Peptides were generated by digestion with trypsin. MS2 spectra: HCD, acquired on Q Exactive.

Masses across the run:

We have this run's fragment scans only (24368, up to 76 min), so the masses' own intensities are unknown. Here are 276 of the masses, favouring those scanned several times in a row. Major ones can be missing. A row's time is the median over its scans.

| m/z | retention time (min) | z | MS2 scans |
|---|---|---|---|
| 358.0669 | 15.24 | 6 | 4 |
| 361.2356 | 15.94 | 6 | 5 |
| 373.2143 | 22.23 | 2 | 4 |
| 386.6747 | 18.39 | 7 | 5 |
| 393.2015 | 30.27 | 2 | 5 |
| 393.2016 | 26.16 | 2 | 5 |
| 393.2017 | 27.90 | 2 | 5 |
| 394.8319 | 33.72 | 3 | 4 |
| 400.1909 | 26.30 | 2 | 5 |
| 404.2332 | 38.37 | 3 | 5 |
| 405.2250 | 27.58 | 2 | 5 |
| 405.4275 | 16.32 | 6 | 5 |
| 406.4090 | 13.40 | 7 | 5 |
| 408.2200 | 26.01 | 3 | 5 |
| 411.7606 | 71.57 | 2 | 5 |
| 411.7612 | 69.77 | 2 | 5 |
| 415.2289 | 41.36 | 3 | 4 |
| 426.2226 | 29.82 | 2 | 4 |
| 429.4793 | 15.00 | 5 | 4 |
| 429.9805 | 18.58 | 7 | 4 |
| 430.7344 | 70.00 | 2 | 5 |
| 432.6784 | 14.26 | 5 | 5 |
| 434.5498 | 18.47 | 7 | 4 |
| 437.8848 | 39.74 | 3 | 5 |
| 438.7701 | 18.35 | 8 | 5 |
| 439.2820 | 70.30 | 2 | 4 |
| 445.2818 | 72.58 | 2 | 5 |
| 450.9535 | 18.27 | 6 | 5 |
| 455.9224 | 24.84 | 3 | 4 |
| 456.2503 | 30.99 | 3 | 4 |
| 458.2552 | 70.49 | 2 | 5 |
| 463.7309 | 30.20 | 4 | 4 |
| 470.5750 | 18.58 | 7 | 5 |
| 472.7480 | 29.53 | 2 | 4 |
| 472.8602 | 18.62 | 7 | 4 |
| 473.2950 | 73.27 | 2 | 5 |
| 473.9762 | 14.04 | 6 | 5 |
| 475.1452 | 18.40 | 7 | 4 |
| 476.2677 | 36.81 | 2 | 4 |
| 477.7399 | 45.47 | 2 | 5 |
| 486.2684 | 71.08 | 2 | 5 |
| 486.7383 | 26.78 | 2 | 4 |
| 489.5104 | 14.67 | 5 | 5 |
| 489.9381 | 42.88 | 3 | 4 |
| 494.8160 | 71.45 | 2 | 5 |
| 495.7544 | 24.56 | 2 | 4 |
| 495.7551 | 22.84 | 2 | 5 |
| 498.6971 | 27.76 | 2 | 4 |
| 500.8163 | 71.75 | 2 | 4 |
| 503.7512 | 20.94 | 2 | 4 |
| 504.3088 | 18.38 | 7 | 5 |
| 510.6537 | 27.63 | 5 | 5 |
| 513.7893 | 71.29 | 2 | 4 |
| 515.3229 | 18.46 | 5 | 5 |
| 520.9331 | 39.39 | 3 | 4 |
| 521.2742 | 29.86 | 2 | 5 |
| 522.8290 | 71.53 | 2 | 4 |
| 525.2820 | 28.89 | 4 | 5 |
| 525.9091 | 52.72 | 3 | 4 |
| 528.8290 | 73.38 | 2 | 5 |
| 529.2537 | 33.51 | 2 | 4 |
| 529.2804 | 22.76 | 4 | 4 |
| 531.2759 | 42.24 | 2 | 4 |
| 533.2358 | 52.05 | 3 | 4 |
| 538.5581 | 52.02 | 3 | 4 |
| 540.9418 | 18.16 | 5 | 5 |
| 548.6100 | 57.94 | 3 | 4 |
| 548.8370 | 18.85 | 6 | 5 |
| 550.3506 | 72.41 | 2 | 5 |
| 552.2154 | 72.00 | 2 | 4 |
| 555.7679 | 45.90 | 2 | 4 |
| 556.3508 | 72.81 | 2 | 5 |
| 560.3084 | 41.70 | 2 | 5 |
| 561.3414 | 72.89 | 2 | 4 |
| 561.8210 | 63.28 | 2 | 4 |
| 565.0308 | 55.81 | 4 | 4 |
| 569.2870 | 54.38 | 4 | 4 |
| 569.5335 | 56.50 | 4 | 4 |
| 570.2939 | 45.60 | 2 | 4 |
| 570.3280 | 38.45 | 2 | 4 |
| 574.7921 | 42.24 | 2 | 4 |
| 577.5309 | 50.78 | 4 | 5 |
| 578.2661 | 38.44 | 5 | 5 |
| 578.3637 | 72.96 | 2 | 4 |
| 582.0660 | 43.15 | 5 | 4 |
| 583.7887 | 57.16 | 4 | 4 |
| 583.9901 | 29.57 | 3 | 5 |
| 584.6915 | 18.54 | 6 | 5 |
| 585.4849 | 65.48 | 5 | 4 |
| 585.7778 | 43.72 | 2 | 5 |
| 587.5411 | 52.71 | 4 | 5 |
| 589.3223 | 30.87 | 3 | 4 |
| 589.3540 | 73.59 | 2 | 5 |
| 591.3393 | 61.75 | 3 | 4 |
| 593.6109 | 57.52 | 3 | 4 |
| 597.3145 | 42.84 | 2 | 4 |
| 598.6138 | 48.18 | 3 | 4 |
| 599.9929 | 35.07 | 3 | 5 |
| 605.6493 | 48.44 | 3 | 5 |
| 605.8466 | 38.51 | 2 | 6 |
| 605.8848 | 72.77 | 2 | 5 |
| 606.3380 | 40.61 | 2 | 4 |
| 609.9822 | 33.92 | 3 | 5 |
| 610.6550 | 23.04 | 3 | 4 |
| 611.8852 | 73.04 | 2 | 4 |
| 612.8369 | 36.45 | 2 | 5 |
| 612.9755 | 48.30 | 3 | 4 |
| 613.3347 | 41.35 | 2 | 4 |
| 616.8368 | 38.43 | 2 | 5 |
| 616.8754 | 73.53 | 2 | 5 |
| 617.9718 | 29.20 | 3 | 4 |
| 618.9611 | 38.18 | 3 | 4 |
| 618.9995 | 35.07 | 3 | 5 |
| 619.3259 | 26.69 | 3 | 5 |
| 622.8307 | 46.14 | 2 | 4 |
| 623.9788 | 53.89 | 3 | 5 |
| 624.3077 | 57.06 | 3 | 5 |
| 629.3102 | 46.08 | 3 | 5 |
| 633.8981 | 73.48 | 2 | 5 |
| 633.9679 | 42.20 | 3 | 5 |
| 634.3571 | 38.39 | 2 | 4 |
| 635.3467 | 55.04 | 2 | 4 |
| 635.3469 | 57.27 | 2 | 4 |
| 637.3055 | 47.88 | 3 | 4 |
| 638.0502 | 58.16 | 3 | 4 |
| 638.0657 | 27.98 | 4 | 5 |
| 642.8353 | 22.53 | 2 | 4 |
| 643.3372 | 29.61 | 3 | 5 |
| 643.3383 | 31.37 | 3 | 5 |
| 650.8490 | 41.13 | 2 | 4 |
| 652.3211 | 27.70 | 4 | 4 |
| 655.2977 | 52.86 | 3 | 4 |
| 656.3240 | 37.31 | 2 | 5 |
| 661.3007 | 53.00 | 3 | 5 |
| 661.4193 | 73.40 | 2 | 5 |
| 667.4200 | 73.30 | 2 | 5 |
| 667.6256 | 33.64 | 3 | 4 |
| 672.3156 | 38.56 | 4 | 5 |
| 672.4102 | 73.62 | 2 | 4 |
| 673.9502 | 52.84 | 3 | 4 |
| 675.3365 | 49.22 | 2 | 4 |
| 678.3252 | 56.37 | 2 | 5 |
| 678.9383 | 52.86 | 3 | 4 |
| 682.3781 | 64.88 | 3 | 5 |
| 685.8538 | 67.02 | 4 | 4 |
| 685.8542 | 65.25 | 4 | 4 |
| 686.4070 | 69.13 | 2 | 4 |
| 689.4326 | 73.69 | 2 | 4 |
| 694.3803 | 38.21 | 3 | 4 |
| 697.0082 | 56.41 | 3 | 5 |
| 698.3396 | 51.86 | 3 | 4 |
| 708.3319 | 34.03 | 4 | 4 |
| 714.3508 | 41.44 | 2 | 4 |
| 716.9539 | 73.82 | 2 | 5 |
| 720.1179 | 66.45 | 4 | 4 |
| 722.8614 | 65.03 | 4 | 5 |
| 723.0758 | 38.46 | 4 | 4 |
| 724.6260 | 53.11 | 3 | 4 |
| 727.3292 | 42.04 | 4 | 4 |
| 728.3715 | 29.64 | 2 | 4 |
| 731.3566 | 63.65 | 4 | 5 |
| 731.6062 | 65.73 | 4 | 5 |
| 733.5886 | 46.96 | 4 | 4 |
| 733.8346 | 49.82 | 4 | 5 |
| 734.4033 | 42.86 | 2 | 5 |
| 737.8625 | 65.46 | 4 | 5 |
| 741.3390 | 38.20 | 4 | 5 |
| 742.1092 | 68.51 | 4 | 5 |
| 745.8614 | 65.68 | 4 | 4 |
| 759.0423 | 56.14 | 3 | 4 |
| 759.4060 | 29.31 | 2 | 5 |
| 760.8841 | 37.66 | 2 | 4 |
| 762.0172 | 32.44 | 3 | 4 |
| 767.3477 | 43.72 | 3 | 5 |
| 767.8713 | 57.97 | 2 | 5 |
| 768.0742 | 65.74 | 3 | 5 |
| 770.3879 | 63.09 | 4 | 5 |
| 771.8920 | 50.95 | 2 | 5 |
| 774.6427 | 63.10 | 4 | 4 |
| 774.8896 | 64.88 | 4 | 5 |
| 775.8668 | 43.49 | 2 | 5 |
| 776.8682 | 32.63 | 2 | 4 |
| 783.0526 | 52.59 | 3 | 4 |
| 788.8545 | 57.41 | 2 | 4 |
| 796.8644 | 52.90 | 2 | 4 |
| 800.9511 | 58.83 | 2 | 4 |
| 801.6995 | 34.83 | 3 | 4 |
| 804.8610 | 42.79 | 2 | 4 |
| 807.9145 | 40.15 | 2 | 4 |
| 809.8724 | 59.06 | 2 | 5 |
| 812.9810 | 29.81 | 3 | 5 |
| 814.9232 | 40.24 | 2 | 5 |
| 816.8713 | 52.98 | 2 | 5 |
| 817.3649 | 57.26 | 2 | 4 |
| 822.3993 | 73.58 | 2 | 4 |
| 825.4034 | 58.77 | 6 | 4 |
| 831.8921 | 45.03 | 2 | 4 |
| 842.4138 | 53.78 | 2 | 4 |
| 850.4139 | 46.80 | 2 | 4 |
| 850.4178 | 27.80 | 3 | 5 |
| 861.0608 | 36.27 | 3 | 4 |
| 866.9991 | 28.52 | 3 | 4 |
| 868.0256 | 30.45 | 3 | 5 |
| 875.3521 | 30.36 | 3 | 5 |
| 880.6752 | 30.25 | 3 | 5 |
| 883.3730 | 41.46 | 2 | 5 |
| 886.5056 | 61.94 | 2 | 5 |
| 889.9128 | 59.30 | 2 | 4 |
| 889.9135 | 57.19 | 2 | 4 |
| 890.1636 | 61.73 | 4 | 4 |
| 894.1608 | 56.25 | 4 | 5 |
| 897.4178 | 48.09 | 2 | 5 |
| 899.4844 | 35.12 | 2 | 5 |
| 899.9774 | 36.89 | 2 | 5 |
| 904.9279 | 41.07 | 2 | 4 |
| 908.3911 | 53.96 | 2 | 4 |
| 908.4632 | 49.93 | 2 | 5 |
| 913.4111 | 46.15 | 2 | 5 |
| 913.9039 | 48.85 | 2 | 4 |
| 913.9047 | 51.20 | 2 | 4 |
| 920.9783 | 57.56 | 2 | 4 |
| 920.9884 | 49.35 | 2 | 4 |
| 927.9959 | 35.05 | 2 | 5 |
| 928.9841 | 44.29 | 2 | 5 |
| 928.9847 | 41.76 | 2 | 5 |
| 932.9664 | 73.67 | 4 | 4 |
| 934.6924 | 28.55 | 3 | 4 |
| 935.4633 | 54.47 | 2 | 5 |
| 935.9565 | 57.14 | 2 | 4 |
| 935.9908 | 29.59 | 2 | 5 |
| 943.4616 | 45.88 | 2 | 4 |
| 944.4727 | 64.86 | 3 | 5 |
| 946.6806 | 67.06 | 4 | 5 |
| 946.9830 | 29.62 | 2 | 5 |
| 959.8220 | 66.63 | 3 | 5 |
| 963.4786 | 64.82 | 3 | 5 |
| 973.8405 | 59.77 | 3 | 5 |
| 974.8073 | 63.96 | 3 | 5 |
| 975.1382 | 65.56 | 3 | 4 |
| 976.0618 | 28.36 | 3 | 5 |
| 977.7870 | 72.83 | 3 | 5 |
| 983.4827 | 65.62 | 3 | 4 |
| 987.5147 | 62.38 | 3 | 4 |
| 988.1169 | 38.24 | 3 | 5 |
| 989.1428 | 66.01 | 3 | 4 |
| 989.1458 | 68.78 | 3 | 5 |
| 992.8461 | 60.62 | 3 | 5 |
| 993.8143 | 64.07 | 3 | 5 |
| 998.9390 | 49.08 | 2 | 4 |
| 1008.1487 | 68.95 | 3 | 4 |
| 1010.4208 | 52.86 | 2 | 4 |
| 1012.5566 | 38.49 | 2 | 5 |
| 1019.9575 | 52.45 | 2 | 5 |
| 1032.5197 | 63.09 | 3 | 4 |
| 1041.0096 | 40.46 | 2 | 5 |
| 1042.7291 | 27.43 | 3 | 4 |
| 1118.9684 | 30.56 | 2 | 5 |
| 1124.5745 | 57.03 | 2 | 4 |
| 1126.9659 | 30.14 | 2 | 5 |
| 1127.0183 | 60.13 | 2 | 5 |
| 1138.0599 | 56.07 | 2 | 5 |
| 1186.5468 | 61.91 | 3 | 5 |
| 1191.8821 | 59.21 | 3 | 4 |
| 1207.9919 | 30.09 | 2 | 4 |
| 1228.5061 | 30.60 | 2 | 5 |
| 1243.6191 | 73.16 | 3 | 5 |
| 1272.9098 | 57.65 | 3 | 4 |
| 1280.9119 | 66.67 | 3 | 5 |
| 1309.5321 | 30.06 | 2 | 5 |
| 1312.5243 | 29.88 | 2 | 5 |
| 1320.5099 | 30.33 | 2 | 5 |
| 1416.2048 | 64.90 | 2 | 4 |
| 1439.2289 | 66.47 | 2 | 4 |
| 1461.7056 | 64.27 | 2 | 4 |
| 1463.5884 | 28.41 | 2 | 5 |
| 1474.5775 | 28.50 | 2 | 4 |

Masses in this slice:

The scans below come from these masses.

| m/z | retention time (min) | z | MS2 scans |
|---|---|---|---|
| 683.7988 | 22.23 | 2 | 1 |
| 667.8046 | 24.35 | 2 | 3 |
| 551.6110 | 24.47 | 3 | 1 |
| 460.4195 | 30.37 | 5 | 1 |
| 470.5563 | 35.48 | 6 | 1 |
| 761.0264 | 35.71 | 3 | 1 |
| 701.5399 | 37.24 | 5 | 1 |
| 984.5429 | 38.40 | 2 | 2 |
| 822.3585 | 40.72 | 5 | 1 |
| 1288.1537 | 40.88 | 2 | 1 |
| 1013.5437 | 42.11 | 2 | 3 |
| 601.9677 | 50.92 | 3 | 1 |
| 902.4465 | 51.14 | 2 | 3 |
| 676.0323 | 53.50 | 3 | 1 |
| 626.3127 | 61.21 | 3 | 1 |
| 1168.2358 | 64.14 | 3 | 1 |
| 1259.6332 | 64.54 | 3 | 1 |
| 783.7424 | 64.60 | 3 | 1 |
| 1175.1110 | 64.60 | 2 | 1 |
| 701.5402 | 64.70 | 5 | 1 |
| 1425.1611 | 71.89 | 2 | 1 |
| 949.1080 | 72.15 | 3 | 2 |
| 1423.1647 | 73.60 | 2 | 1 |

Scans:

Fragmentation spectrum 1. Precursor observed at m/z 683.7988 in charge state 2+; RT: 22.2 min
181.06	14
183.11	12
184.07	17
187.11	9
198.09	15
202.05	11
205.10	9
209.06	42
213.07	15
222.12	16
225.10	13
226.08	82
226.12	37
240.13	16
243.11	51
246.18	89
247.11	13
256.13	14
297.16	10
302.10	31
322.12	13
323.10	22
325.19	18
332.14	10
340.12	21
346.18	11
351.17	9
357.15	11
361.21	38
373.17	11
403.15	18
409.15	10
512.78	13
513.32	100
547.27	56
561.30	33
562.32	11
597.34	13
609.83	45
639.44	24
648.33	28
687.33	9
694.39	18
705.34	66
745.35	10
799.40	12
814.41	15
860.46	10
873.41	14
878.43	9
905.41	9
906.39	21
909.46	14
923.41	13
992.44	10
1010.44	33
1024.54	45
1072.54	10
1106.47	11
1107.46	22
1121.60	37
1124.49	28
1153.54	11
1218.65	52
Shortlist:
- NQNSW[Dioxidation]GTGEDVK (good, 90%)
Matched peaks:
- b2-H2O, 225.10
- b2-NH3, 226.08
- b2, 243.11
- y2, 246.18
- internal-GED, 302.10
- b3-NH3, 340.12
- b3, 357.15
- y3, 361.21
- internal-TGED, 403.15
- y5, 547.27
- y6, 648.33
- y7-H2O, 687.33
- y7, 705.34
- y8-H2O, 905.41
- y8-NH3, 906.39
- y8, 923.41
- y9-H2O, 992.44
- y9, 1010.44
- y10-H2O, 1106.47
- y10-NH3, 1107.46
- y10, 1124.49

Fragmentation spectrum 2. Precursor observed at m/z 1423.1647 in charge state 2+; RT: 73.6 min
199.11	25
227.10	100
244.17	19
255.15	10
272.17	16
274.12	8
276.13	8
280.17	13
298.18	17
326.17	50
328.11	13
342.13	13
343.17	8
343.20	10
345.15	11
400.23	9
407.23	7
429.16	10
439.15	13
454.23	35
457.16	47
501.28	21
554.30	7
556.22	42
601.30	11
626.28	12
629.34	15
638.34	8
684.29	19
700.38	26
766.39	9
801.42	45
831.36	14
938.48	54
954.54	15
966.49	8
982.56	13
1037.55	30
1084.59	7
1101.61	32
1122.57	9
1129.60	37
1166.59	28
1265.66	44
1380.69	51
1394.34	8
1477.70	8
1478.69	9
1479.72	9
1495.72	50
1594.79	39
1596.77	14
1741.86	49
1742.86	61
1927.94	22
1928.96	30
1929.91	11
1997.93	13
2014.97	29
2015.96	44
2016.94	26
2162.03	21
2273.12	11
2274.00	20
Shortlist:
- DDPEVQFSWFVDDVEVHTAQTQPR (firm, 99%)
Matched peaks:
- internal-PE-CO, 199.11
- internal-PE, 227.10
- y2-NH3, 255.15
- y2, 272.17
- internal-SW, 274.12
- internal-QF, 276.13
- internal-PEV, 326.17
- b3, 328.11
- internal-DPE, 342.13
- y3, 400.23
- a4, 429.16
- b4-H2O, 439.15
- internal-PEVQ, 454.23
- b4, 457.16
- y4, 501.28
- b5, 556.22
- internal-PEVQF, 601.30
- y5, 629.34
- b6, 684.29
- y6, 700.38
- y7, 801.42
- b7, 831.36
- y8, 938.48
- y9, 1037.55
- y10, 1166.59
- y11, 1265.66
- y12, 1380.69
- y13-H2O, 1477.70
- y13-NH3, 1478.69
- y13, 1495.72
- y14, 1594.79
- y15, 1741.86
- y15 iso1, 1742.86
- y16, 1927.94
- y17-NH3, 1997.93
- y17, 2014.97
- y18, 2162.03

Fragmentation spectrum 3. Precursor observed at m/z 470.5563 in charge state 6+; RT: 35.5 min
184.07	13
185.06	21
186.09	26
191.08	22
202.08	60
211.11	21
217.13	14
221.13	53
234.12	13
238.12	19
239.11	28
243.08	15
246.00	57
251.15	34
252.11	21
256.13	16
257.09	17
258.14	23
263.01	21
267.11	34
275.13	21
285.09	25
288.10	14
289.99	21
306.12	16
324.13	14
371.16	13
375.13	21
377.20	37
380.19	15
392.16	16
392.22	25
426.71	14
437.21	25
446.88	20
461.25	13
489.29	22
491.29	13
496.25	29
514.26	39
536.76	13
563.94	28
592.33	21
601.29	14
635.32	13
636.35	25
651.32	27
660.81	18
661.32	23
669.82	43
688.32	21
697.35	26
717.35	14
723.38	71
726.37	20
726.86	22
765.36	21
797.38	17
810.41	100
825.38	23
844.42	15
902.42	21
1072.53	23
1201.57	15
Shortlist:
- NWEAGNTFTC[Carbamidomethyl]SVLHEGLHNHHTEK (good, 90%)
Matched peaks:
- y2-H2O, 258.14
- internal-HEG-H2O, 306.12
- internal-HEG, 324.13
- y3, 377.20
- internal-LHE, 380.19
- internal-LHEG, 437.21
- y11³⁺, 446.88
- y4-H2O, 496.25
- y4, 514.26
- y9²⁺, 536.76
- y10²⁺, 601.29
- y5, 651.32
- y11-H2O²⁺, 660.81
- y11-NH3²⁺, 661.32
- y11²⁺, 669.82
- y12-H2O²⁺, 717.35
- y12²⁺, 726.37
- y12²⁺ iso1, 726.86
- y6, 765.36
- y14-H2O²⁺, 810.41
- y7, 902.42
- y9, 1072.53
- y10, 1201.57

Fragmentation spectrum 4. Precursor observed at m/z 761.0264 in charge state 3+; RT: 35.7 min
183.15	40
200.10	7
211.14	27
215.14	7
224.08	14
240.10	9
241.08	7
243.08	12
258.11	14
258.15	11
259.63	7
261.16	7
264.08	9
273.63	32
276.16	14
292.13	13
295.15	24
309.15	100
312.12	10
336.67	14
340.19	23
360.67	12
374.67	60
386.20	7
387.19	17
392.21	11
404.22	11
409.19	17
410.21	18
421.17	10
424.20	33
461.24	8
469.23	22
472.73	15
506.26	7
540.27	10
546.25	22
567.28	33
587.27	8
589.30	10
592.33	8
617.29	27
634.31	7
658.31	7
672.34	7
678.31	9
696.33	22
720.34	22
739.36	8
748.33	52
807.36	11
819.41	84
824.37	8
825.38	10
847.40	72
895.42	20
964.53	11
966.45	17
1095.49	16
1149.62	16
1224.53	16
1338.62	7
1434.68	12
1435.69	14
Shortlist:
- HRDHAMVPLEEAAQEYQEK (firm, 99%)
Matched peaks:
- internal-PL-CO, 183.15
- internal-AQ, 200.10
- internal-PL, 211.14
- internal-QE-H2O, 240.10
- internal-QE, 258.11
- y2-H2O, 258.15
- b4²⁺, 273.63
- y2, 276.16
- internal-YQ, 292.13
- b5²⁺, 309.15
- internal-PLE, 340.19
- b6²⁺, 374.67
- y3-H2O, 386.20
- y3-NH3, 387.19
- y3, 404.22
- b3, 409.19
- internal-QEY, 421.17
- b7²⁺, 424.20
- internal-PLEE, 469.23
- b8²⁺, 472.73
- internal-PLEEA, 540.27
- b4, 546.25
- y4, 567.28
- a5, 589.30
- b5, 617.29
- b11²⁺, 658.31
- y5-H2O, 678.31
- y5, 696.33
- b13-H2O²⁺, 720.34
- b6, 748.33
- y6-NH3, 807.36
- a7, 819.41
- y6, 824.37
- b7, 847.40
- y7, 895.42
- y8, 966.45
- y9, 1095.49
- y10, 1224.53
- y12, 1434.68
- y12 iso1, 1435.69

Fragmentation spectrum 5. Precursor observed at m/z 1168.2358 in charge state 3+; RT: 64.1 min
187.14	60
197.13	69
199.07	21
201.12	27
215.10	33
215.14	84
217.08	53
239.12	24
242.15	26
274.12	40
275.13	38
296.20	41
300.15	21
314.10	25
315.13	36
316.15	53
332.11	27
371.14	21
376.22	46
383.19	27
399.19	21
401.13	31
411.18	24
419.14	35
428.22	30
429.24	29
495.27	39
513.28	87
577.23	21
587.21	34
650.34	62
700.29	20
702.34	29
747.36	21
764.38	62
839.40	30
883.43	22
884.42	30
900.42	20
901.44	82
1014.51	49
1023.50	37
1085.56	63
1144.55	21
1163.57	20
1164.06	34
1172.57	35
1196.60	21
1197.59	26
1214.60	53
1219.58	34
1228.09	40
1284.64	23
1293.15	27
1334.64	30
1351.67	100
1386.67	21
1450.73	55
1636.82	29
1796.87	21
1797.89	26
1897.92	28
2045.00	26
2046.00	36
Shortlist:
- LTVDTDSWLQGEIFTC[Carbamidomethyl]SVVHEALHNHHTQK (firm, 99%)
Matched peaks:
- a2, 187.14
- b2-H2O, 197.13
- internal-DT-H2O, 199.07
- internal-TV, 201.12
- internal-VD, 215.10
- b2, 215.14
- internal-DT, 217.08
- internal-HT, 239.12
- internal-LQ, 242.15
- internal-SW, 274.12
- internal-HH, 275.13
- b3-H2O, 296.20
- internal-DTD-H2O, 314.10
- internal-QGE, 315.13
- internal-TVD, 316.15
- internal-DTD, 332.11
- y3, 376.22
- internal-DTDS, 419.14
- internal-LQGE, 428.22
- b4, 429.24
- y4-H2O, 495.27
- y4, 513.28
- y5, 650.34
- y6-NH3, 747.36
- y6, 764.38
- y7-H2O, 883.43
- y7-NH3, 884.42
- b8-H2O, 900.42
- y7, 901.44
- y8, 1014.51
- y9, 1085.56
- y20-H2O²⁺, 1163.57
- y20-NH3²⁺, 1164.06
- y20²⁺, 1172.57
- y10-H2O, 1196.60
- y10-NH3, 1197.59
- y10, 1214.60
- y21-NH3²⁺, 1228.09
- y22-NH3²⁺, 1284.64
- y22²⁺, 1293.15
- y11-NH3, 1334.64
- y11, 1351.67
- y12, 1450.73
- y14, 1636.82
- y15, 1796.87
- y15 iso1, 1797.89
- y16, 1897.92
- y17, 2045.00
- y17 iso1, 2046.00

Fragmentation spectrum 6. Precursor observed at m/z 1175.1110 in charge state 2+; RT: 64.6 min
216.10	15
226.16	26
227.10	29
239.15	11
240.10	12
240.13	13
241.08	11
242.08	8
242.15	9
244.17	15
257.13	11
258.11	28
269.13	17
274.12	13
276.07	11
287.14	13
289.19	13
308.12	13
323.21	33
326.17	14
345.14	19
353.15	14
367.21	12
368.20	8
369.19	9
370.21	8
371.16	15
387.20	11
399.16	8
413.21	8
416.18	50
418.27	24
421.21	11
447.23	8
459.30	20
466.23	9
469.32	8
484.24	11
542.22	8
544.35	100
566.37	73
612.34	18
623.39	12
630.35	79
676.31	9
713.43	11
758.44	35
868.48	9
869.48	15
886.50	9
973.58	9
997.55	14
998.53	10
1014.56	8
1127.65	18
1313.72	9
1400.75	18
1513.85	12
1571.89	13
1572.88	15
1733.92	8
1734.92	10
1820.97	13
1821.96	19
Shortlist:
- ASQEISGYLSWLQQKPDGTIK (firm, 99%)
Matched peaks:
- b3-H2O, 269.13
- b3, 287.14
- internal-SGY, 308.12
- internal-SQE, 345.14
- internal-LQQ, 370.21
- internal-PDGT, 371.16
- internal-LSW, 387.20
- b4-NH3, 399.16
- b4, 416.18
- y4, 418.27
- internal-ISGY, 421.21
- internal-PDGTI, 484.24
- y6-H2O, 612.34
- y6, 630.35
- y7, 758.44
- y8-NH3, 869.48
- y8, 886.50
- y9, 1014.56
- y10, 1127.65
- y11, 1313.72
- y12, 1400.75
- y13, 1513.85
- y15, 1733.92
- y15 iso1, 1734.92
- y16, 1820.97
- y16 iso1, 1821.96

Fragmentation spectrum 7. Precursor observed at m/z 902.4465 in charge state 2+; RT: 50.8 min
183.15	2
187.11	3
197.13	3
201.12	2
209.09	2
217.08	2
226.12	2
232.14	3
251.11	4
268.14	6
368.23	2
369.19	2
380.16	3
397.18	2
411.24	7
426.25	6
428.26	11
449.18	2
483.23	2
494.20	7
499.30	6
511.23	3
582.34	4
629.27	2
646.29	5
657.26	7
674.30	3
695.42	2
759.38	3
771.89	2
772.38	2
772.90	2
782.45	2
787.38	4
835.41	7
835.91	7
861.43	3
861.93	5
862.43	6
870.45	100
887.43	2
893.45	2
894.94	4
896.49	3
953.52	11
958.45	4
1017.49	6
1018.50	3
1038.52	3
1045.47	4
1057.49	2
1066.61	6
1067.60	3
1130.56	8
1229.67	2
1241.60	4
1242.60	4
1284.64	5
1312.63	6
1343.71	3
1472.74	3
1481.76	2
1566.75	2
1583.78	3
Shortlist:
- [Gln->pyro-Glu]-QRENYLGNSLM[Oxidation]APVGR (firm, 99%)
Matched peaks:
- y2, 232.14
- b2-NH3, 251.11
- b2, 268.14
- a3, 369.19
- b3-NH3, 380.16
- b3, 397.18
- y4-NH3, 411.24
- y4, 428.26
- a4, 483.23
- b4-NH3, 494.20
- y5, 499.30
- b4, 511.23
- y6-CH4SO, 582.34
- a5, 646.29
- b5-NH3, 657.26
- b5, 674.30
- y7-CH4SO, 695.42
- a6, 759.38
- y8-CH4SO, 782.45
- b6, 787.38
- parent-CH4SO²⁺, 870.45
- parent-H2O²⁺, 893.45
- y9-CH4SO, 896.49
- y10-CH4SO, 953.52
- b8, 958.45
- b9, 1045.47
- y11-CH4SO, 1066.61
- y12-CH4SO, 1229.67
- b11-CH4SO, 1241.60
- b11-CH4SO iso1, 1242.60
- b12-CH4SO, 1312.63
- y13-CH4SO, 1343.71

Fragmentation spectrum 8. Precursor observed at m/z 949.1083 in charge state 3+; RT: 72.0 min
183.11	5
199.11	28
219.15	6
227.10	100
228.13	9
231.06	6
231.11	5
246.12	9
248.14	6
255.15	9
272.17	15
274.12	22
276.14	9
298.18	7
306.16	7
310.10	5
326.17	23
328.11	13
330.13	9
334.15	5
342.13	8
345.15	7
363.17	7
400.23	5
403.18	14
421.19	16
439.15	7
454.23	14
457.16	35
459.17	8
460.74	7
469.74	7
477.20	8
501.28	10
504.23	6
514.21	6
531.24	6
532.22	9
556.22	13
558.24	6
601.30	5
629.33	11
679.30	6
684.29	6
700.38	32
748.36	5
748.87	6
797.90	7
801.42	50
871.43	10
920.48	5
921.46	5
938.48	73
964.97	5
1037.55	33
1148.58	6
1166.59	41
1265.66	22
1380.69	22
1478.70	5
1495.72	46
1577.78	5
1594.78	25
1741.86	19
The same neutral mass as scan 2, in a different charge state, but 2 min earlier. The peaks in common include that scan's y8, y9, y10, y11, y12, y13, y14 and y15.
Shortlist:
- DDPEVQFSWFVDDVEVHTAQTQPR (firm, 99%)
Matched peaks:
- internal-PE-CO, 199.11
- internal-PE, 227.10
- internal-VQ, 228.13
- b2, 231.06
- internal-SW-CO, 246.12
- internal-QF-CO, 248.14
- y2-NH3, 255.15
- y2, 272.17
- internal-SW, 274.12
- internal-QF, 276.14
- internal-WF-CO, 306.16
- b3-H2O, 310.10
- internal-PEV, 326.17
- b3, 328.11
- internal-VDD, 330.13
- internal-WF, 334.15
- internal-DPE, 342.13
- internal-QFS-H2O, 345.15
- internal-QFS, 363.17
- y3, 400.23
- internal-FSW-H2O, 403.18
- internal-FSW, 421.19
- b4-H2O, 439.15
- internal-PEVQ, 454.23
- b4, 457.16
- internal-DDVE, 459.17
- y8-H2O²⁺, 460.74
- y8²⁺, 469.74
- internal-FVDD, 477.20
- y4, 501.28
- b5, 556.22
- internal-PEVQF, 601.30
- y5, 629.33
- b6, 684.29
- y6, 700.38
- y13²⁺, 748.36
- y13²⁺ iso1, 748.87
- y14²⁺, 797.90
- y7, 801.42
- y15²⁺, 871.43
- y8-H2O, 920.48
- y8-NH3, 921.46
- y8, 938.48
- y9, 1037.55
- y10-H2O, 1148.58
- y10, 1166.59
- y11, 1265.66
- y12, 1380.69
- y13-NH3, 1478.70
- y13, 1495.72
- y14-NH3, 1577.78
- y14, 1594.78
- y15, 1741.86

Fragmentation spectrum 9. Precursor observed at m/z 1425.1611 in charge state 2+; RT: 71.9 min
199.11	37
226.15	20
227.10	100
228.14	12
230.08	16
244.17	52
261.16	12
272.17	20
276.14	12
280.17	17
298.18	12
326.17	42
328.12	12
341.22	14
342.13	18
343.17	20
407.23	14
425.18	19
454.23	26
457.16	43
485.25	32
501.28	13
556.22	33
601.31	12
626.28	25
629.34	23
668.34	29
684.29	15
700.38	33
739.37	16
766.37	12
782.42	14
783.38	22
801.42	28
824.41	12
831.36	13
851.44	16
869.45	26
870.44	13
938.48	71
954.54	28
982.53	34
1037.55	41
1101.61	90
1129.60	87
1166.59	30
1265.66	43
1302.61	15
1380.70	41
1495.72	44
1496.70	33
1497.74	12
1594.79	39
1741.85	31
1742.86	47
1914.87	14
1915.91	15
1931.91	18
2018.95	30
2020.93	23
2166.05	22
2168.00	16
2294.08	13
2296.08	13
Relative to scan 2, the neutral mass is about 3.99 Da heavier. The peaks in common include scan 2's y8, y9, y10, y11, y12, y13, y14 and y15. Shifted by that mass: that scan's y16 to 1931.91, y17 to 2018.95, y18 to 2166.05.
Shortlist:
- DDPEVQFSW[Trp->Kynurenin]FVDDVEVHTAQTQPR (good, 90%)
Matched peaks:
- y2, 272.17
- internal-PEV, 326.17
- b3, 328.12
- internal-DPE, 342.13
- internal-FSW[Trp->Kynurenin], 425.18
- internal-PEVQ, 454.23
- b4, 457.16
- y4, 501.28
- b5, 556.22
- y5, 629.34
- b6, 684.29
- y6, 700.38
- y7, 801.42
- b7, 831.36
- y8, 938.48
- y9, 1037.55
- y10, 1166.59
- y11, 1265.66
- y12, 1380.70
- y13, 1495.72
- y14, 1594.79
- y15, 1741.85
- y15 iso1, 1742.86
- y16, 1931.91
- y17, 2018.95
- y18, 2166.05
- y19, 2294.08

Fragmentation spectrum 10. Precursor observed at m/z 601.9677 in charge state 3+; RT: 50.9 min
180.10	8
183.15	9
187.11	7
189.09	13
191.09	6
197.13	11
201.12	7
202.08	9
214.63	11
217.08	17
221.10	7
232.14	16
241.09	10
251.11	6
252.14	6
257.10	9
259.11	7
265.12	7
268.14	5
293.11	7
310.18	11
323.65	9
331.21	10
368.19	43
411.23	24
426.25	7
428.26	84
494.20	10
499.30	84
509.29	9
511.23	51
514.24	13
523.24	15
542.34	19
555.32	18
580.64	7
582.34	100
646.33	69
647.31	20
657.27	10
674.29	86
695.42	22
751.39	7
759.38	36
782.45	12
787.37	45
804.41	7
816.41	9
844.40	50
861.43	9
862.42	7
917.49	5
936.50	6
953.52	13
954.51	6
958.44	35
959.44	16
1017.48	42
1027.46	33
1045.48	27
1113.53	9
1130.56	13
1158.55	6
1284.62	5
Same neutral mass as scan 7, in a different charge state and at about the same time. Recurring here: scan 7's b4, b5, b6, b8, b9, y2, y4 and y5.
Shortlist:
- [Gln->pyro-Glu]-QRENYLGNSLM[Oxidation]APVGR (firm, 99%)
Matched peaks:
- internal-PV, 197.13
- internal-SL, 201.12
- internal-NS, 202.08
- y4²⁺, 214.63
- y2, 232.14
- internal-GNS-H2O, 241.09
- b2-NH3, 251.11
- internal-GNS, 259.11
- b2, 268.14
- y3, 331.21
- y4-NH3, 411.23
- y4, 428.26
- b4-NH3, 494.20
- y5, 499.30
- b4, 511.23
- b9-H2O²⁺, 514.24
- b9²⁺, 523.24
- parent-CH4SO³⁺, 580.64
- y6-CH4SO, 582.34
- b5-NH3, 657.27
- b5, 674.29
- y7-CH4SO, 695.42
- a6, 759.38
- y8-CH4SO, 782.45
- b6, 787.37
- a7, 816.41
- b7, 844.40
- y10-CH4SO, 953.52
- b8, 958.44
- a9, 1017.48
- b9-H2O, 1027.46
- b9, 1045.48
- a10, 1130.56
- b10, 1158.55

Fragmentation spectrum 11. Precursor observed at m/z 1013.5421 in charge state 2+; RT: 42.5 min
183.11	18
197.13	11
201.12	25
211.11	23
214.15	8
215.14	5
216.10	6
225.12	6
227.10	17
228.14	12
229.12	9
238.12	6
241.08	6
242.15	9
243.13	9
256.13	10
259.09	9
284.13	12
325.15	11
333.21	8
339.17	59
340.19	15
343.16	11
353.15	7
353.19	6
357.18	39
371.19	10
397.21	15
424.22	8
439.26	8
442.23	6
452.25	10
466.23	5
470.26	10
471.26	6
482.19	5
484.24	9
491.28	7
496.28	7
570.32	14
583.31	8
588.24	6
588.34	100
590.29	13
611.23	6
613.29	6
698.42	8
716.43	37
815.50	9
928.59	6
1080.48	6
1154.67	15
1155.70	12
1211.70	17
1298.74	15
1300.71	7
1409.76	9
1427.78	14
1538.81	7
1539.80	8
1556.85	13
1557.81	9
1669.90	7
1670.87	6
Shortlist:
- EVQLQQSGAELVK[Carboxymethyl]PGASVK (speculative, 35%)
Matched peaks:
- a2, 201.12
- b2-H2O, 211.11
- internal-SGA, 216.10
- b2, 229.12
- y3, 333.21
- b3-H2O, 339.17
- b3, 357.18
- internal-GAEL, 371.19
- b4-H2O, 452.25
- b4, 470.26
- y11-NH3²⁺, 570.32
- y13, 1300.71
- y15-H2O, 1538.81
- y15-NH3, 1539.80
- y15, 1556.85
- y16, 1669.90

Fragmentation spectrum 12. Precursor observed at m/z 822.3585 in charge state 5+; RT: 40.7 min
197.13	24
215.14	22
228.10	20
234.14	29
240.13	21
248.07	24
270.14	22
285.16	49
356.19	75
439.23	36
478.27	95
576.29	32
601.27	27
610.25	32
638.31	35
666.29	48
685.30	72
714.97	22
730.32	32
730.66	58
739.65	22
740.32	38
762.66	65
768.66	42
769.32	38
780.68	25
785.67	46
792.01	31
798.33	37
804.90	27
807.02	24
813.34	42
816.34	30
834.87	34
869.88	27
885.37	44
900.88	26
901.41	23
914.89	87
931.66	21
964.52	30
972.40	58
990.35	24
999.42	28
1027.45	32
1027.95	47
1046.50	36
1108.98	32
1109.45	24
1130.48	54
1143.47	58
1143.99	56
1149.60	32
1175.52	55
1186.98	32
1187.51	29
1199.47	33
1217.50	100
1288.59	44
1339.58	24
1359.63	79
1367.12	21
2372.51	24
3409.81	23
Shortlist:
- ITSHHLDGSC[Carbamidomethyl]QTHGHC[Carbamidomethyl]PAGYSC[Carbamidomethyl]LLTVSGTSSC[Carbamidomethyl]C[Carbamidomethyl]PFSK isolated at M+1 (tentative, 40%)
Matched peaks:
- b2-H2O, 197.13
- b2, 215.14
- y2, 234.14
- internal-SC[Carbamidomethyl], 248.07
- b4, 439.23
- y4, 478.27
- b5, 576.29
- b16³⁺, 610.25
- y5, 638.31
- b18³⁺, 666.29
- b19³⁺, 685.30
- b20³⁺, 739.65
- b21³⁺, 768.66
- y6, 798.33
- b15²⁺, 834.87
- y7, 885.37
- b16²⁺, 914.89
- y8, 972.40
- b19²⁺, 1027.45
- b19²⁺ iso1, 1027.95
- b20²⁺, 1108.98
- y10, 1130.48
- b21-H2O²⁺, 1143.47
- b21-NH3²⁺, 1143.99
- y11-H2O, 1199.47
- y11, 1217.50

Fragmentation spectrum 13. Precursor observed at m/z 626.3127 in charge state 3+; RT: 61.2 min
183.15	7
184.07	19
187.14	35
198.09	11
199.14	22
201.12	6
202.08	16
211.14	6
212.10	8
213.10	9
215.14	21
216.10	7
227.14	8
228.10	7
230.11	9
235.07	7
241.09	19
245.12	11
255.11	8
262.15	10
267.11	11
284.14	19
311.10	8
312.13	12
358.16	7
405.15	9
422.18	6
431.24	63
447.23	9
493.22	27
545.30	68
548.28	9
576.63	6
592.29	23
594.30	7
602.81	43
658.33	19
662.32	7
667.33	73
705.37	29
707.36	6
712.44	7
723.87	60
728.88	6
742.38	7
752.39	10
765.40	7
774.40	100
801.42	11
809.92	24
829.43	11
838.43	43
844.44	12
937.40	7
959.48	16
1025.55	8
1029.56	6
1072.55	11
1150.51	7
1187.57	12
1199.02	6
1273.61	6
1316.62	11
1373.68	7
Shortlist:
- GGSGATLEDLDRLVAC[Carbamidomethyl]SR (firm, 99%)
Matched peaks:
- b3-H2O, 184.07
- internal-TL-CO, 187.14
- internal-SGA-H2O, 198.09
- b3, 202.08
- internal-GAT-H2O, 212.10
- internal-TL, 215.14
- internal-SGA, 216.10
- internal-GAT, 230.11
- b4-H2O, 241.09
- y2-NH3, 245.12
- y2, 262.15
- b5-H2O, 312.13
- internal-LED, 358.16
- y3-NH3, 405.15
- y3, 422.18
- y7²⁺, 431.24
- y4, 493.22
- y9²⁺, 545.30
- y5, 592.29
- y10-NH3²⁺, 594.30
- y10²⁺, 602.81
- y11-H2O²⁺, 658.33
- y11²⁺, 667.33
- y6, 705.37
- y12²⁺, 723.87
- y13-H2O²⁺, 765.40
- y13²⁺, 774.40
- y14²⁺, 809.92
- y15-H2O²⁺, 829.43
- y15²⁺, 838.43
- y7-NH3, 844.44
- y8-NH3, 959.48
- y9-NH3, 1072.55
- y10-NH3, 1187.57
- y11-NH3, 1316.62

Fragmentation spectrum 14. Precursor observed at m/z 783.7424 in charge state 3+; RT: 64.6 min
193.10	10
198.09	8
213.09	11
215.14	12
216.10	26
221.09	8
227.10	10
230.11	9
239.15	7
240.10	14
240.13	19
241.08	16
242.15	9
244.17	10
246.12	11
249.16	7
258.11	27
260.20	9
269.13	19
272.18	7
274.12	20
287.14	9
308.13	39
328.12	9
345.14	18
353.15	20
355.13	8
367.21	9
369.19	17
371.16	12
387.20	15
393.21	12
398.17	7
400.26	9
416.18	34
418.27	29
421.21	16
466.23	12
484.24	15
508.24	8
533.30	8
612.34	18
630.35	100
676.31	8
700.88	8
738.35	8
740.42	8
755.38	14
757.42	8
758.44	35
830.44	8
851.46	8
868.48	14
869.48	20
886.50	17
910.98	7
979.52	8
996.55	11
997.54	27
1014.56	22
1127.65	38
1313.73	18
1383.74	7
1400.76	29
Same neutral mass as scan 6, in a different charge state and at about the same time. The peaks in common include scan 6's y4, y6, y7, y8, y9, y10, y11 and y12.
Shortlist:
- ASQEISGYLSWLQQKPDGTIK (firm, 99%)
Matched peaks:
- internal-GY-CO, 193.10
- internal-SQ-H2O, 198.09
- internal-PD, 213.09
- internal-TI, 215.14
- internal-SQ, 216.10
- internal-GY, 221.09
- internal-QE-CO, 230.11
- internal-QE-H2O, 240.10
- internal-LQ, 242.15
- internal-SW-CO, 246.12
- internal-QE, 258.11
- y2, 260.20
- b3-H2O, 269.13
- internal-SW, 274.12
- b3, 287.14
- internal-SGY, 308.13
- internal-SQE, 345.14
- internal-LSW-H2O, 369.19
- internal-PDGT, 371.16
- internal-LSW, 387.20
- b4-H2O, 398.17
- y4-H2O, 400.26
- b4, 416.18
- y4, 418.27
- internal-ISGY, 421.21
- internal-PDGTI, 484.24
- y6-H2O, 612.34
- y6, 630.35
- y12²⁺, 700.88
- y7-H2O, 740.42
- y13²⁺, 757.42
- y7, 758.44
- y14-NH3²⁺, 830.44
- y8-NH3, 869.48
- y8, 886.50
- y16²⁺, 910.98
- y9-H2O, 996.55
- y9-NH3, 997.54
- y9, 1014.56
- y10, 1127.65
- y11, 1313.73
- y12-NH3, 1383.74
- y12, 1400.76

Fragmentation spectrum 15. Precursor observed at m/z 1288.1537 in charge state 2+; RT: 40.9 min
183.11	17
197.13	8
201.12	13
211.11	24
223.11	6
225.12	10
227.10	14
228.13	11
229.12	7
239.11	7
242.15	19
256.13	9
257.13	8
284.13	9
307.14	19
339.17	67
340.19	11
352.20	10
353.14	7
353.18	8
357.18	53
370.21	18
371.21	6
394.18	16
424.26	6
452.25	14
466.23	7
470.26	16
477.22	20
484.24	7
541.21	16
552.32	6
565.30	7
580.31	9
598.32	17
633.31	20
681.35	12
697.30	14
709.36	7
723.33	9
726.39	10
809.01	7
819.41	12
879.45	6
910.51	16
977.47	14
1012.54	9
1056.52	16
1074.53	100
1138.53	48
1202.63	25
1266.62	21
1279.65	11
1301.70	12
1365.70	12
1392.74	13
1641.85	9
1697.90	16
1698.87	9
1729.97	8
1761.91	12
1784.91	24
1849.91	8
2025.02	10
Shortlist:
- EVQLQESGPELVKPGASVK[Carboxymethyl]M[Oxidation]SC[Carbamidomethyl]K (speculative, 35%)
Matched peaks:
- a2, 201.12
- b2-H2O, 211.11
- b2, 229.12
- internal-GPE, 284.13
- y2, 307.14
- b3-H2O, 339.17
- internal-PEL, 340.19
- b3, 357.18
- internal-QLQ, 370.21
- y3, 394.18
- b4-H2O, 452.25
- b4, 470.26
- y4-CH4SO, 477.22
- y4, 541.21
- b5-H2O, 580.31
- b5, 598.32
- b6-H2O, 709.36
- y9-CH4SO, 977.47
- y10-CH4SO, 1074.53
- y10, 1138.53
- y11-CH4SO, 1202.63
- y11, 1266.62
- parent-NH3²⁺, 1279.65
- y12, 1365.70
- y16-CH4SO, 1697.90
- y16, 1761.91

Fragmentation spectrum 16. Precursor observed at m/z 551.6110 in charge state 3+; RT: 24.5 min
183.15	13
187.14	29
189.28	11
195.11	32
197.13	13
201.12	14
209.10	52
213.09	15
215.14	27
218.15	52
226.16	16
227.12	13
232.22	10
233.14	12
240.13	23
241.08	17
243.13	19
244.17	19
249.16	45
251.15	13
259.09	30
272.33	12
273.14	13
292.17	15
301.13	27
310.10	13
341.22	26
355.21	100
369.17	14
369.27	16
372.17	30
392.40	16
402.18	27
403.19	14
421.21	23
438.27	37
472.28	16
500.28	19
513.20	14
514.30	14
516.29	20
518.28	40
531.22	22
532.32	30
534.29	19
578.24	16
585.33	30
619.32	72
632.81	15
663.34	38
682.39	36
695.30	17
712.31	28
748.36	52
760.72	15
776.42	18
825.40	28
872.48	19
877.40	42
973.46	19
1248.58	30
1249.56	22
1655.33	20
Shortlist:
- LYKEELEQ[Deamidated]TYHAK (firm, 99%)
Matched peaks:
- y2-NH3, 201.12
- y2, 218.15
- a2, 249.16
- y3, 355.21
- internal-EEL, 372.17
- internal-TYH, 402.18
- internal-KEEL, 500.28
- b4-H2O, 516.29
- y4, 518.28
- b4, 534.29
- y5, 619.32
- b5, 663.34
- y6, 748.36
- b6, 776.42
- y7, 877.40
- y8-NH3, 973.46
- y10, 1248.58

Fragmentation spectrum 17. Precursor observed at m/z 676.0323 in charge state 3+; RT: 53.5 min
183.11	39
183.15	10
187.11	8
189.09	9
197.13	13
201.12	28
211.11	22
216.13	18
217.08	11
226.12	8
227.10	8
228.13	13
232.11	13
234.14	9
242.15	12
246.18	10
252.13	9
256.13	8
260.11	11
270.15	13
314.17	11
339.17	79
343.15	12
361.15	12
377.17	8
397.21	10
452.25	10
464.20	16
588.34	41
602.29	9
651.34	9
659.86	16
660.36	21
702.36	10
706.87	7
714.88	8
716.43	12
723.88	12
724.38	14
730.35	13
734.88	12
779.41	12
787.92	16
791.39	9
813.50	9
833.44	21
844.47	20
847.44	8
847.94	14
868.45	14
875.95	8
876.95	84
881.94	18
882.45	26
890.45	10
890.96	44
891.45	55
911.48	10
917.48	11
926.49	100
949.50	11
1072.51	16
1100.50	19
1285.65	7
Shortlist: unidentified

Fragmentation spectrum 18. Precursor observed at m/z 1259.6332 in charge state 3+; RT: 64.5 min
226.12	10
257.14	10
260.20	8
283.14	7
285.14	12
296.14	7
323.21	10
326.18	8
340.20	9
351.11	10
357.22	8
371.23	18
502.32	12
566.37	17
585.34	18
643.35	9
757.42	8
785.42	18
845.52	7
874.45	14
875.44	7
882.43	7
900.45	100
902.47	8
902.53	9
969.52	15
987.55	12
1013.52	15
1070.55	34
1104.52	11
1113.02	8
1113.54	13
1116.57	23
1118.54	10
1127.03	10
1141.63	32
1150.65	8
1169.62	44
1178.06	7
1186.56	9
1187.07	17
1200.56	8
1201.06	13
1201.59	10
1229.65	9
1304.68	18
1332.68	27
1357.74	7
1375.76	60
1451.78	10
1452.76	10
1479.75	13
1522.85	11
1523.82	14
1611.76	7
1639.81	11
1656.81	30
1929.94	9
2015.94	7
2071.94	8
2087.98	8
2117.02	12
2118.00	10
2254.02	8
Shortlist:
- ISRVEAEDVGIYYC[Carbamidomethyl]FQ[Deamidated]GIHVPYTFGGGTRLEIK isolated at M+1 (tentative, 60%)
- ISRVEAEDVGIYYC[Carbamidomethyl]FQGIHVPYTFGGGTRLEIK isolated at M+2 (speculative, 30%)
Either deamidation, or the instrument picked a heavier isotope.
Matched peaks (top candidate):
- y2, 260.20
- b3-NH3, 340.20
- b3, 357.22
- y3-H2O, 371.23
- y4, 502.32
- b5, 585.34
- a7, 757.42
- b7, 785.42
- b8-H2O, 882.43
- b8, 900.45
- a11, 1141.63
- b11, 1169.62
- a12, 1304.68
- b12, 1332.68

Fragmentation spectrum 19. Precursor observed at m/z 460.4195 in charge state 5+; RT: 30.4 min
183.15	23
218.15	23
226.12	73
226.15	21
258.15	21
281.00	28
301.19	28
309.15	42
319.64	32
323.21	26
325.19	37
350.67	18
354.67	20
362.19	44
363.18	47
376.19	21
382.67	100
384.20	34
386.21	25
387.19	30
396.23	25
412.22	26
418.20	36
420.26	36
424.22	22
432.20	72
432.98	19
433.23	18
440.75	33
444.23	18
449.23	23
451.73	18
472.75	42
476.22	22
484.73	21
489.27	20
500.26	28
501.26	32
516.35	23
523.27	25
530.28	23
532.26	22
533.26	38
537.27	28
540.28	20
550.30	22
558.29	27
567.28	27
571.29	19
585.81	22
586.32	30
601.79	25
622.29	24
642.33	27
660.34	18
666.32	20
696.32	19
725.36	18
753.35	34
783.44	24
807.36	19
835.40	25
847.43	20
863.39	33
Shortlist:
- HRDHAM[Oxidation]VPLEEAAQEYQEK isolated at M+1 (good, 90%)
Matched peaks:
- y2-H2O, 258.15
- b5²⁺, 309.15
- b6²⁺, 382.67
- y3-H2O, 386.21
- y3-NH3, 387.19
- b7²⁺, 432.20
- b9²⁺, 537.27
- y4, 567.28
- b10²⁺, 601.79
- b11²⁺, 666.32
- y5, 696.32
- y6-NH3, 807.36
- a7, 835.40
- b7, 863.39

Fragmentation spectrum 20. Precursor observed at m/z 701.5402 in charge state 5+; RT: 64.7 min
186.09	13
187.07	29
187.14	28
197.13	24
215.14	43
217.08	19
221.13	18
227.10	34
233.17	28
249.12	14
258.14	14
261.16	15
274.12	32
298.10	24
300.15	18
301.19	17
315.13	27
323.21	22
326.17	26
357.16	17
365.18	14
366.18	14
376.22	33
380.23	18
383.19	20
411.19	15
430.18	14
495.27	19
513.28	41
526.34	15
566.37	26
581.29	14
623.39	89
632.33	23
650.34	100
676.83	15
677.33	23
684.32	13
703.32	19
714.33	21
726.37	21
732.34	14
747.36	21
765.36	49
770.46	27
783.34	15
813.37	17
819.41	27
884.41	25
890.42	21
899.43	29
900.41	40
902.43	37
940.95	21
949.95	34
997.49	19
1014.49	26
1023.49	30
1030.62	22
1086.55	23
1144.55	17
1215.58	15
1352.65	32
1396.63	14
Relative to scan 5, this peptide measures about 0.98 Da heavier. The peaks in common include that scan's b2, y3, y4 and y5. Shifted by that mass: scan 5's y6 to 765.36, y7 to 902.43, y9 to 1086.55, y10 to 1215.58, y11 to 1352.65.
Shortlist:
- LTVDTDSWLQGEIFTC[Carbamidomethyl]SVVHEALHN[Deamidated]HHTQK (firm, 98%)
Matched peaks:
- internal-QG, 186.09
- internal-GE, 187.07
- a2, 187.14
- b2-H2O, 197.13
- b2, 215.14
- internal-DT, 217.08
- internal-FT-CO, 221.13
- internal-IF-CO, 233.17
- internal-FT, 249.12
- y2-NH3, 258.14
- internal-IF, 261.16
- internal-SW, 274.12
- internal-GEI, 300.15
- internal-QGE, 315.13
- internal-VHE, 366.18
- y3, 376.22
- y4-H2O, 495.27
- y4, 513.28
- y5-H2O, 632.33
- y5, 650.34
- y11²⁺, 676.83
- y11²⁺ iso1, 677.33
- b7-H2O, 714.33
- y12²⁺, 726.37
- b7, 732.34
- y6-H2O, 747.36
- y6, 765.36
- y14²⁺, 819.41
- y7-H2O, 884.41
- y15-H2O²⁺, 890.42
- y15²⁺, 899.43
- b8-H2O, 900.41
- y7, 902.43
- y16-H2O²⁺, 940.95
- y16²⁺, 949.95
- y17-H2O²⁺, 1014.49
- y17²⁺, 1023.49
- y9, 1086.55
- y19²⁺, 1144.55
- y10, 1215.58
- y11, 1352.65

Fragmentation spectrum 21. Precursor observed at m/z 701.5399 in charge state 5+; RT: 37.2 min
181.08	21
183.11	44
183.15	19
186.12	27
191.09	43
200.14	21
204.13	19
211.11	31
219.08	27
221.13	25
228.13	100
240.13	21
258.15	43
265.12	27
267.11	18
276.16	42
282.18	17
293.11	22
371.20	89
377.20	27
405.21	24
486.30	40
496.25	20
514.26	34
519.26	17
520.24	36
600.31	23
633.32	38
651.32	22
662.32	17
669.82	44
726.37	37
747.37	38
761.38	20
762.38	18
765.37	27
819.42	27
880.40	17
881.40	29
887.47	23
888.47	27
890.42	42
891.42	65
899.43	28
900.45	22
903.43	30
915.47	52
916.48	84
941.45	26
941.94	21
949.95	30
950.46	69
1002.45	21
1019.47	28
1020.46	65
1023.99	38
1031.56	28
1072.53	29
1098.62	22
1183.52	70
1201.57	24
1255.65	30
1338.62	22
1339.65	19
Shortlist:
- LTVDTDSWLQGEIFTC[Carbamidomethyl]SVVHEALHNHHTQ[Deamidated]K (tentative, 50%)
Matched peaks:
- y2-H2O, 258.15
- y2, 276.16
- y3, 377.20
- y4-H2O, 496.25
- y4, 514.26
- y5, 651.32
- y12²⁺, 726.37
- y6, 765.37
- y14²⁺, 819.42
- y15-H2O²⁺, 890.42
- y15²⁺, 899.43
- y16-NH3²⁺, 941.45
- y16²⁺, 949.95

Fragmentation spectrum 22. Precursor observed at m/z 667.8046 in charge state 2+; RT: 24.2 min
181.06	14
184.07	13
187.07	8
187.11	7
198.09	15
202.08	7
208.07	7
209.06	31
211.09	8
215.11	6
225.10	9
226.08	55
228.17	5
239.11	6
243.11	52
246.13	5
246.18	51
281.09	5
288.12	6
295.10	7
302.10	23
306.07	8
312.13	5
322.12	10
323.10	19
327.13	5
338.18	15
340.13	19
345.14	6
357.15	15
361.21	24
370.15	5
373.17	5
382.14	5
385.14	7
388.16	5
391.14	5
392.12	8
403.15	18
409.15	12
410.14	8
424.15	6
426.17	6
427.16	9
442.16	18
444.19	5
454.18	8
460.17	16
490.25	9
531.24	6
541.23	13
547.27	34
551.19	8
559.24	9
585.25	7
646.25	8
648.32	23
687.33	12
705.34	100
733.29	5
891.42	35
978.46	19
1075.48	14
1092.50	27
Relative to scan 1, the neutral mass is about 31.99 Da lighter. Shared peaks include that scan's b2, b3, y2, y3, y5, y6 and y7. Moved by the same mass: that scan's y8 to 891.42, y9 to 978.46, y10 to 1092.50.
Shortlist:
- NQNSWGTGEDVK (firm, 99%)
Matched peaks:
- internal-NS-H2O, 184.07
- internal-GE, 187.07
- internal-NS, 202.08
- a2, 215.11
- b2-H2O, 225.10
- b2-NH3, 226.08
- y2-H2O, 228.17
- b2, 243.11
- y2, 246.18
- internal-TGE, 288.12
- internal-GED, 302.10
- b3-NH3, 340.13
- internal-GTGE, 345.14
- b3, 357.15
- y3, 361.21
- internal-NSW-H2O, 370.15
- internal-NSW, 388.16
- internal-TGED, 403.15
- b4-H2O, 426.17
- b4-NH3, 427.16
- b4, 444.19
- y4, 490.25
- y5, 547.27
- y6, 648.32
- y7-H2O, 687.33
- y7, 705.34
- y8, 891.42
- y9, 978.46
- y10, 1092.50

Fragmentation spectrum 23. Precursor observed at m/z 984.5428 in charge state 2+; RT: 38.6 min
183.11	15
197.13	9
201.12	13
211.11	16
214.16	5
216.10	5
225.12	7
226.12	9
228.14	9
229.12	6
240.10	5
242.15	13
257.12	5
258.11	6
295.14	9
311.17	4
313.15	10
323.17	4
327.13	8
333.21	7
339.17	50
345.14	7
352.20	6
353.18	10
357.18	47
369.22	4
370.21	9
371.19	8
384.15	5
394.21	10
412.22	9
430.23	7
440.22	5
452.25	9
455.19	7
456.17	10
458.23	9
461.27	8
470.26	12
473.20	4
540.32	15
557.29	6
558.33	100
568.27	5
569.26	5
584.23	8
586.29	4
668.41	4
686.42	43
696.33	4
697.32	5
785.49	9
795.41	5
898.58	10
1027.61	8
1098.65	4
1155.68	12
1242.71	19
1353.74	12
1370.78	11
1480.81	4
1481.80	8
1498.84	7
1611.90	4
Shortlist:
- EVQLQQSGAELVKPGASVK (firm, 99%)
Matched peaks:
- a2, 201.12
- b2-H2O, 211.11
- internal-QL-CO, 214.16
- internal-QS, 216.10
- internal-PGA, 226.12
- internal-VQ, 228.14
- b2, 229.12
- internal-GAE-H2O, 240.10
- internal-QL, 242.15
- internal-QQ, 257.12
- internal-GAE, 258.11
- internal-PGAS, 313.15
- y3, 333.21
- b3-H2O, 339.17
- internal-SGAE, 345.14
- b3, 357.18
- internal-QLQ, 370.21
- internal-GAEL, 371.19
- internal-PGASV, 412.22
- b4-H2O, 452.25
- y5, 461.27
- b4, 470.26
- y6-H2O, 540.32
- y6, 558.33
- y7-H2O, 668.41
- y7, 686.42
- y8, 785.49
- b7-H2O, 795.41
- y9, 898.58
- y10, 1027.61
- y11, 1098.65
- y12, 1155.68
- y13, 1242.71
- y14-NH3, 1353.74
- y14, 1370.78
- y15-H2O, 1480.81
- y15-NH3, 1481.80
- y15, 1498.84
- y16, 1611.90

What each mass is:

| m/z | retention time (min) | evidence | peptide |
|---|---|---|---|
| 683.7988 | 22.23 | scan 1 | NQNSW[Dioxidation]GTGEDVK |
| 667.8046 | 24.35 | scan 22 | NQNSWGTGEDVK |
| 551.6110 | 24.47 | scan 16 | LYKEELEQ[Deamidated]TYHAK |
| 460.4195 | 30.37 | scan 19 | HRDHAM[Oxidation]VPLEEAAQEYQEK isolated at M+1 |
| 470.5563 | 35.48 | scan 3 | NWEAGNTFTC[Carbamidomethyl]SVLHEGLHNHHTEK |
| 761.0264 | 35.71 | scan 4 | HRDHAMVPLEEAAQEYQEK |
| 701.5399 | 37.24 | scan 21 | LTVDTDSWLQGEIFTC[Carbamidomethyl]SVVHEALHNHHTQ[Deamidated]K (only a guess) |
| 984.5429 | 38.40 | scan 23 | EVQLQQSGAELVKPGASVK |
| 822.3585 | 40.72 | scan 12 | ITSHHLDGSC[Carbamidomethyl]QTHGHC[Carbamidomethyl]PAGYSC[Carbamidomethyl]LLTVSGTSSC[Carbamidomethyl]C[Carbamidomethyl]PFSK isolated at M+1 (only a guess) |
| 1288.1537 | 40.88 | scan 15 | EVQLQESGPELVKPGASVK[Carboxymethyl]M[Oxidation]SC[Carbamidomethyl]K (only a guess) |
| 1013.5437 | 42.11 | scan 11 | EVQLQQSGAELVK[Carboxymethyl]PGASVK (only a guess) |
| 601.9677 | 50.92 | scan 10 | [Gln->pyro-Glu]-QRENYLGNSLM[Oxidation]APVGR |
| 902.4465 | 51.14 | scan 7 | [Gln->pyro-Glu]-QRENYLGNSLM[Oxidation]APVGR |
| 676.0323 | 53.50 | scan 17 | unknown |
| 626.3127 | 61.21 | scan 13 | GGSGATLEDLDRLVAC[Carbamidomethyl]SR |
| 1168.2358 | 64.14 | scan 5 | LTVDTDSWLQGEIFTC[Carbamidomethyl]SVVHEALHNHHTQK |
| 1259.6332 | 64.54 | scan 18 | ISRVEAEDVGIYYC[Carbamidomethyl]FQ[Deamidated]GIHVPYTFGGGTRLEIK isolated at M+1 (uncertain) |
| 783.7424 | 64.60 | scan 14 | ASQEISGYLSWLQQKPDGTIK |
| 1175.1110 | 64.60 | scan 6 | ASQEISGYLSWLQQKPDGTIK |
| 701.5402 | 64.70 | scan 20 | LTVDTDSWLQGEIFTC[Carbamidomethyl]SVVHEALHN[Deamidated]HHTQK |
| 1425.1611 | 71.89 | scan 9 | DDPEVQFSW[Trp->Kynurenin]FVDDVEVHTAQTQPR |
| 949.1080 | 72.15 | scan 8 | DDPEVQFSWFVDDVEVHTAQTQPR |
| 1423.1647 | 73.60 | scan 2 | DDPEVQFSWFVDDVEVHTAQTQPR |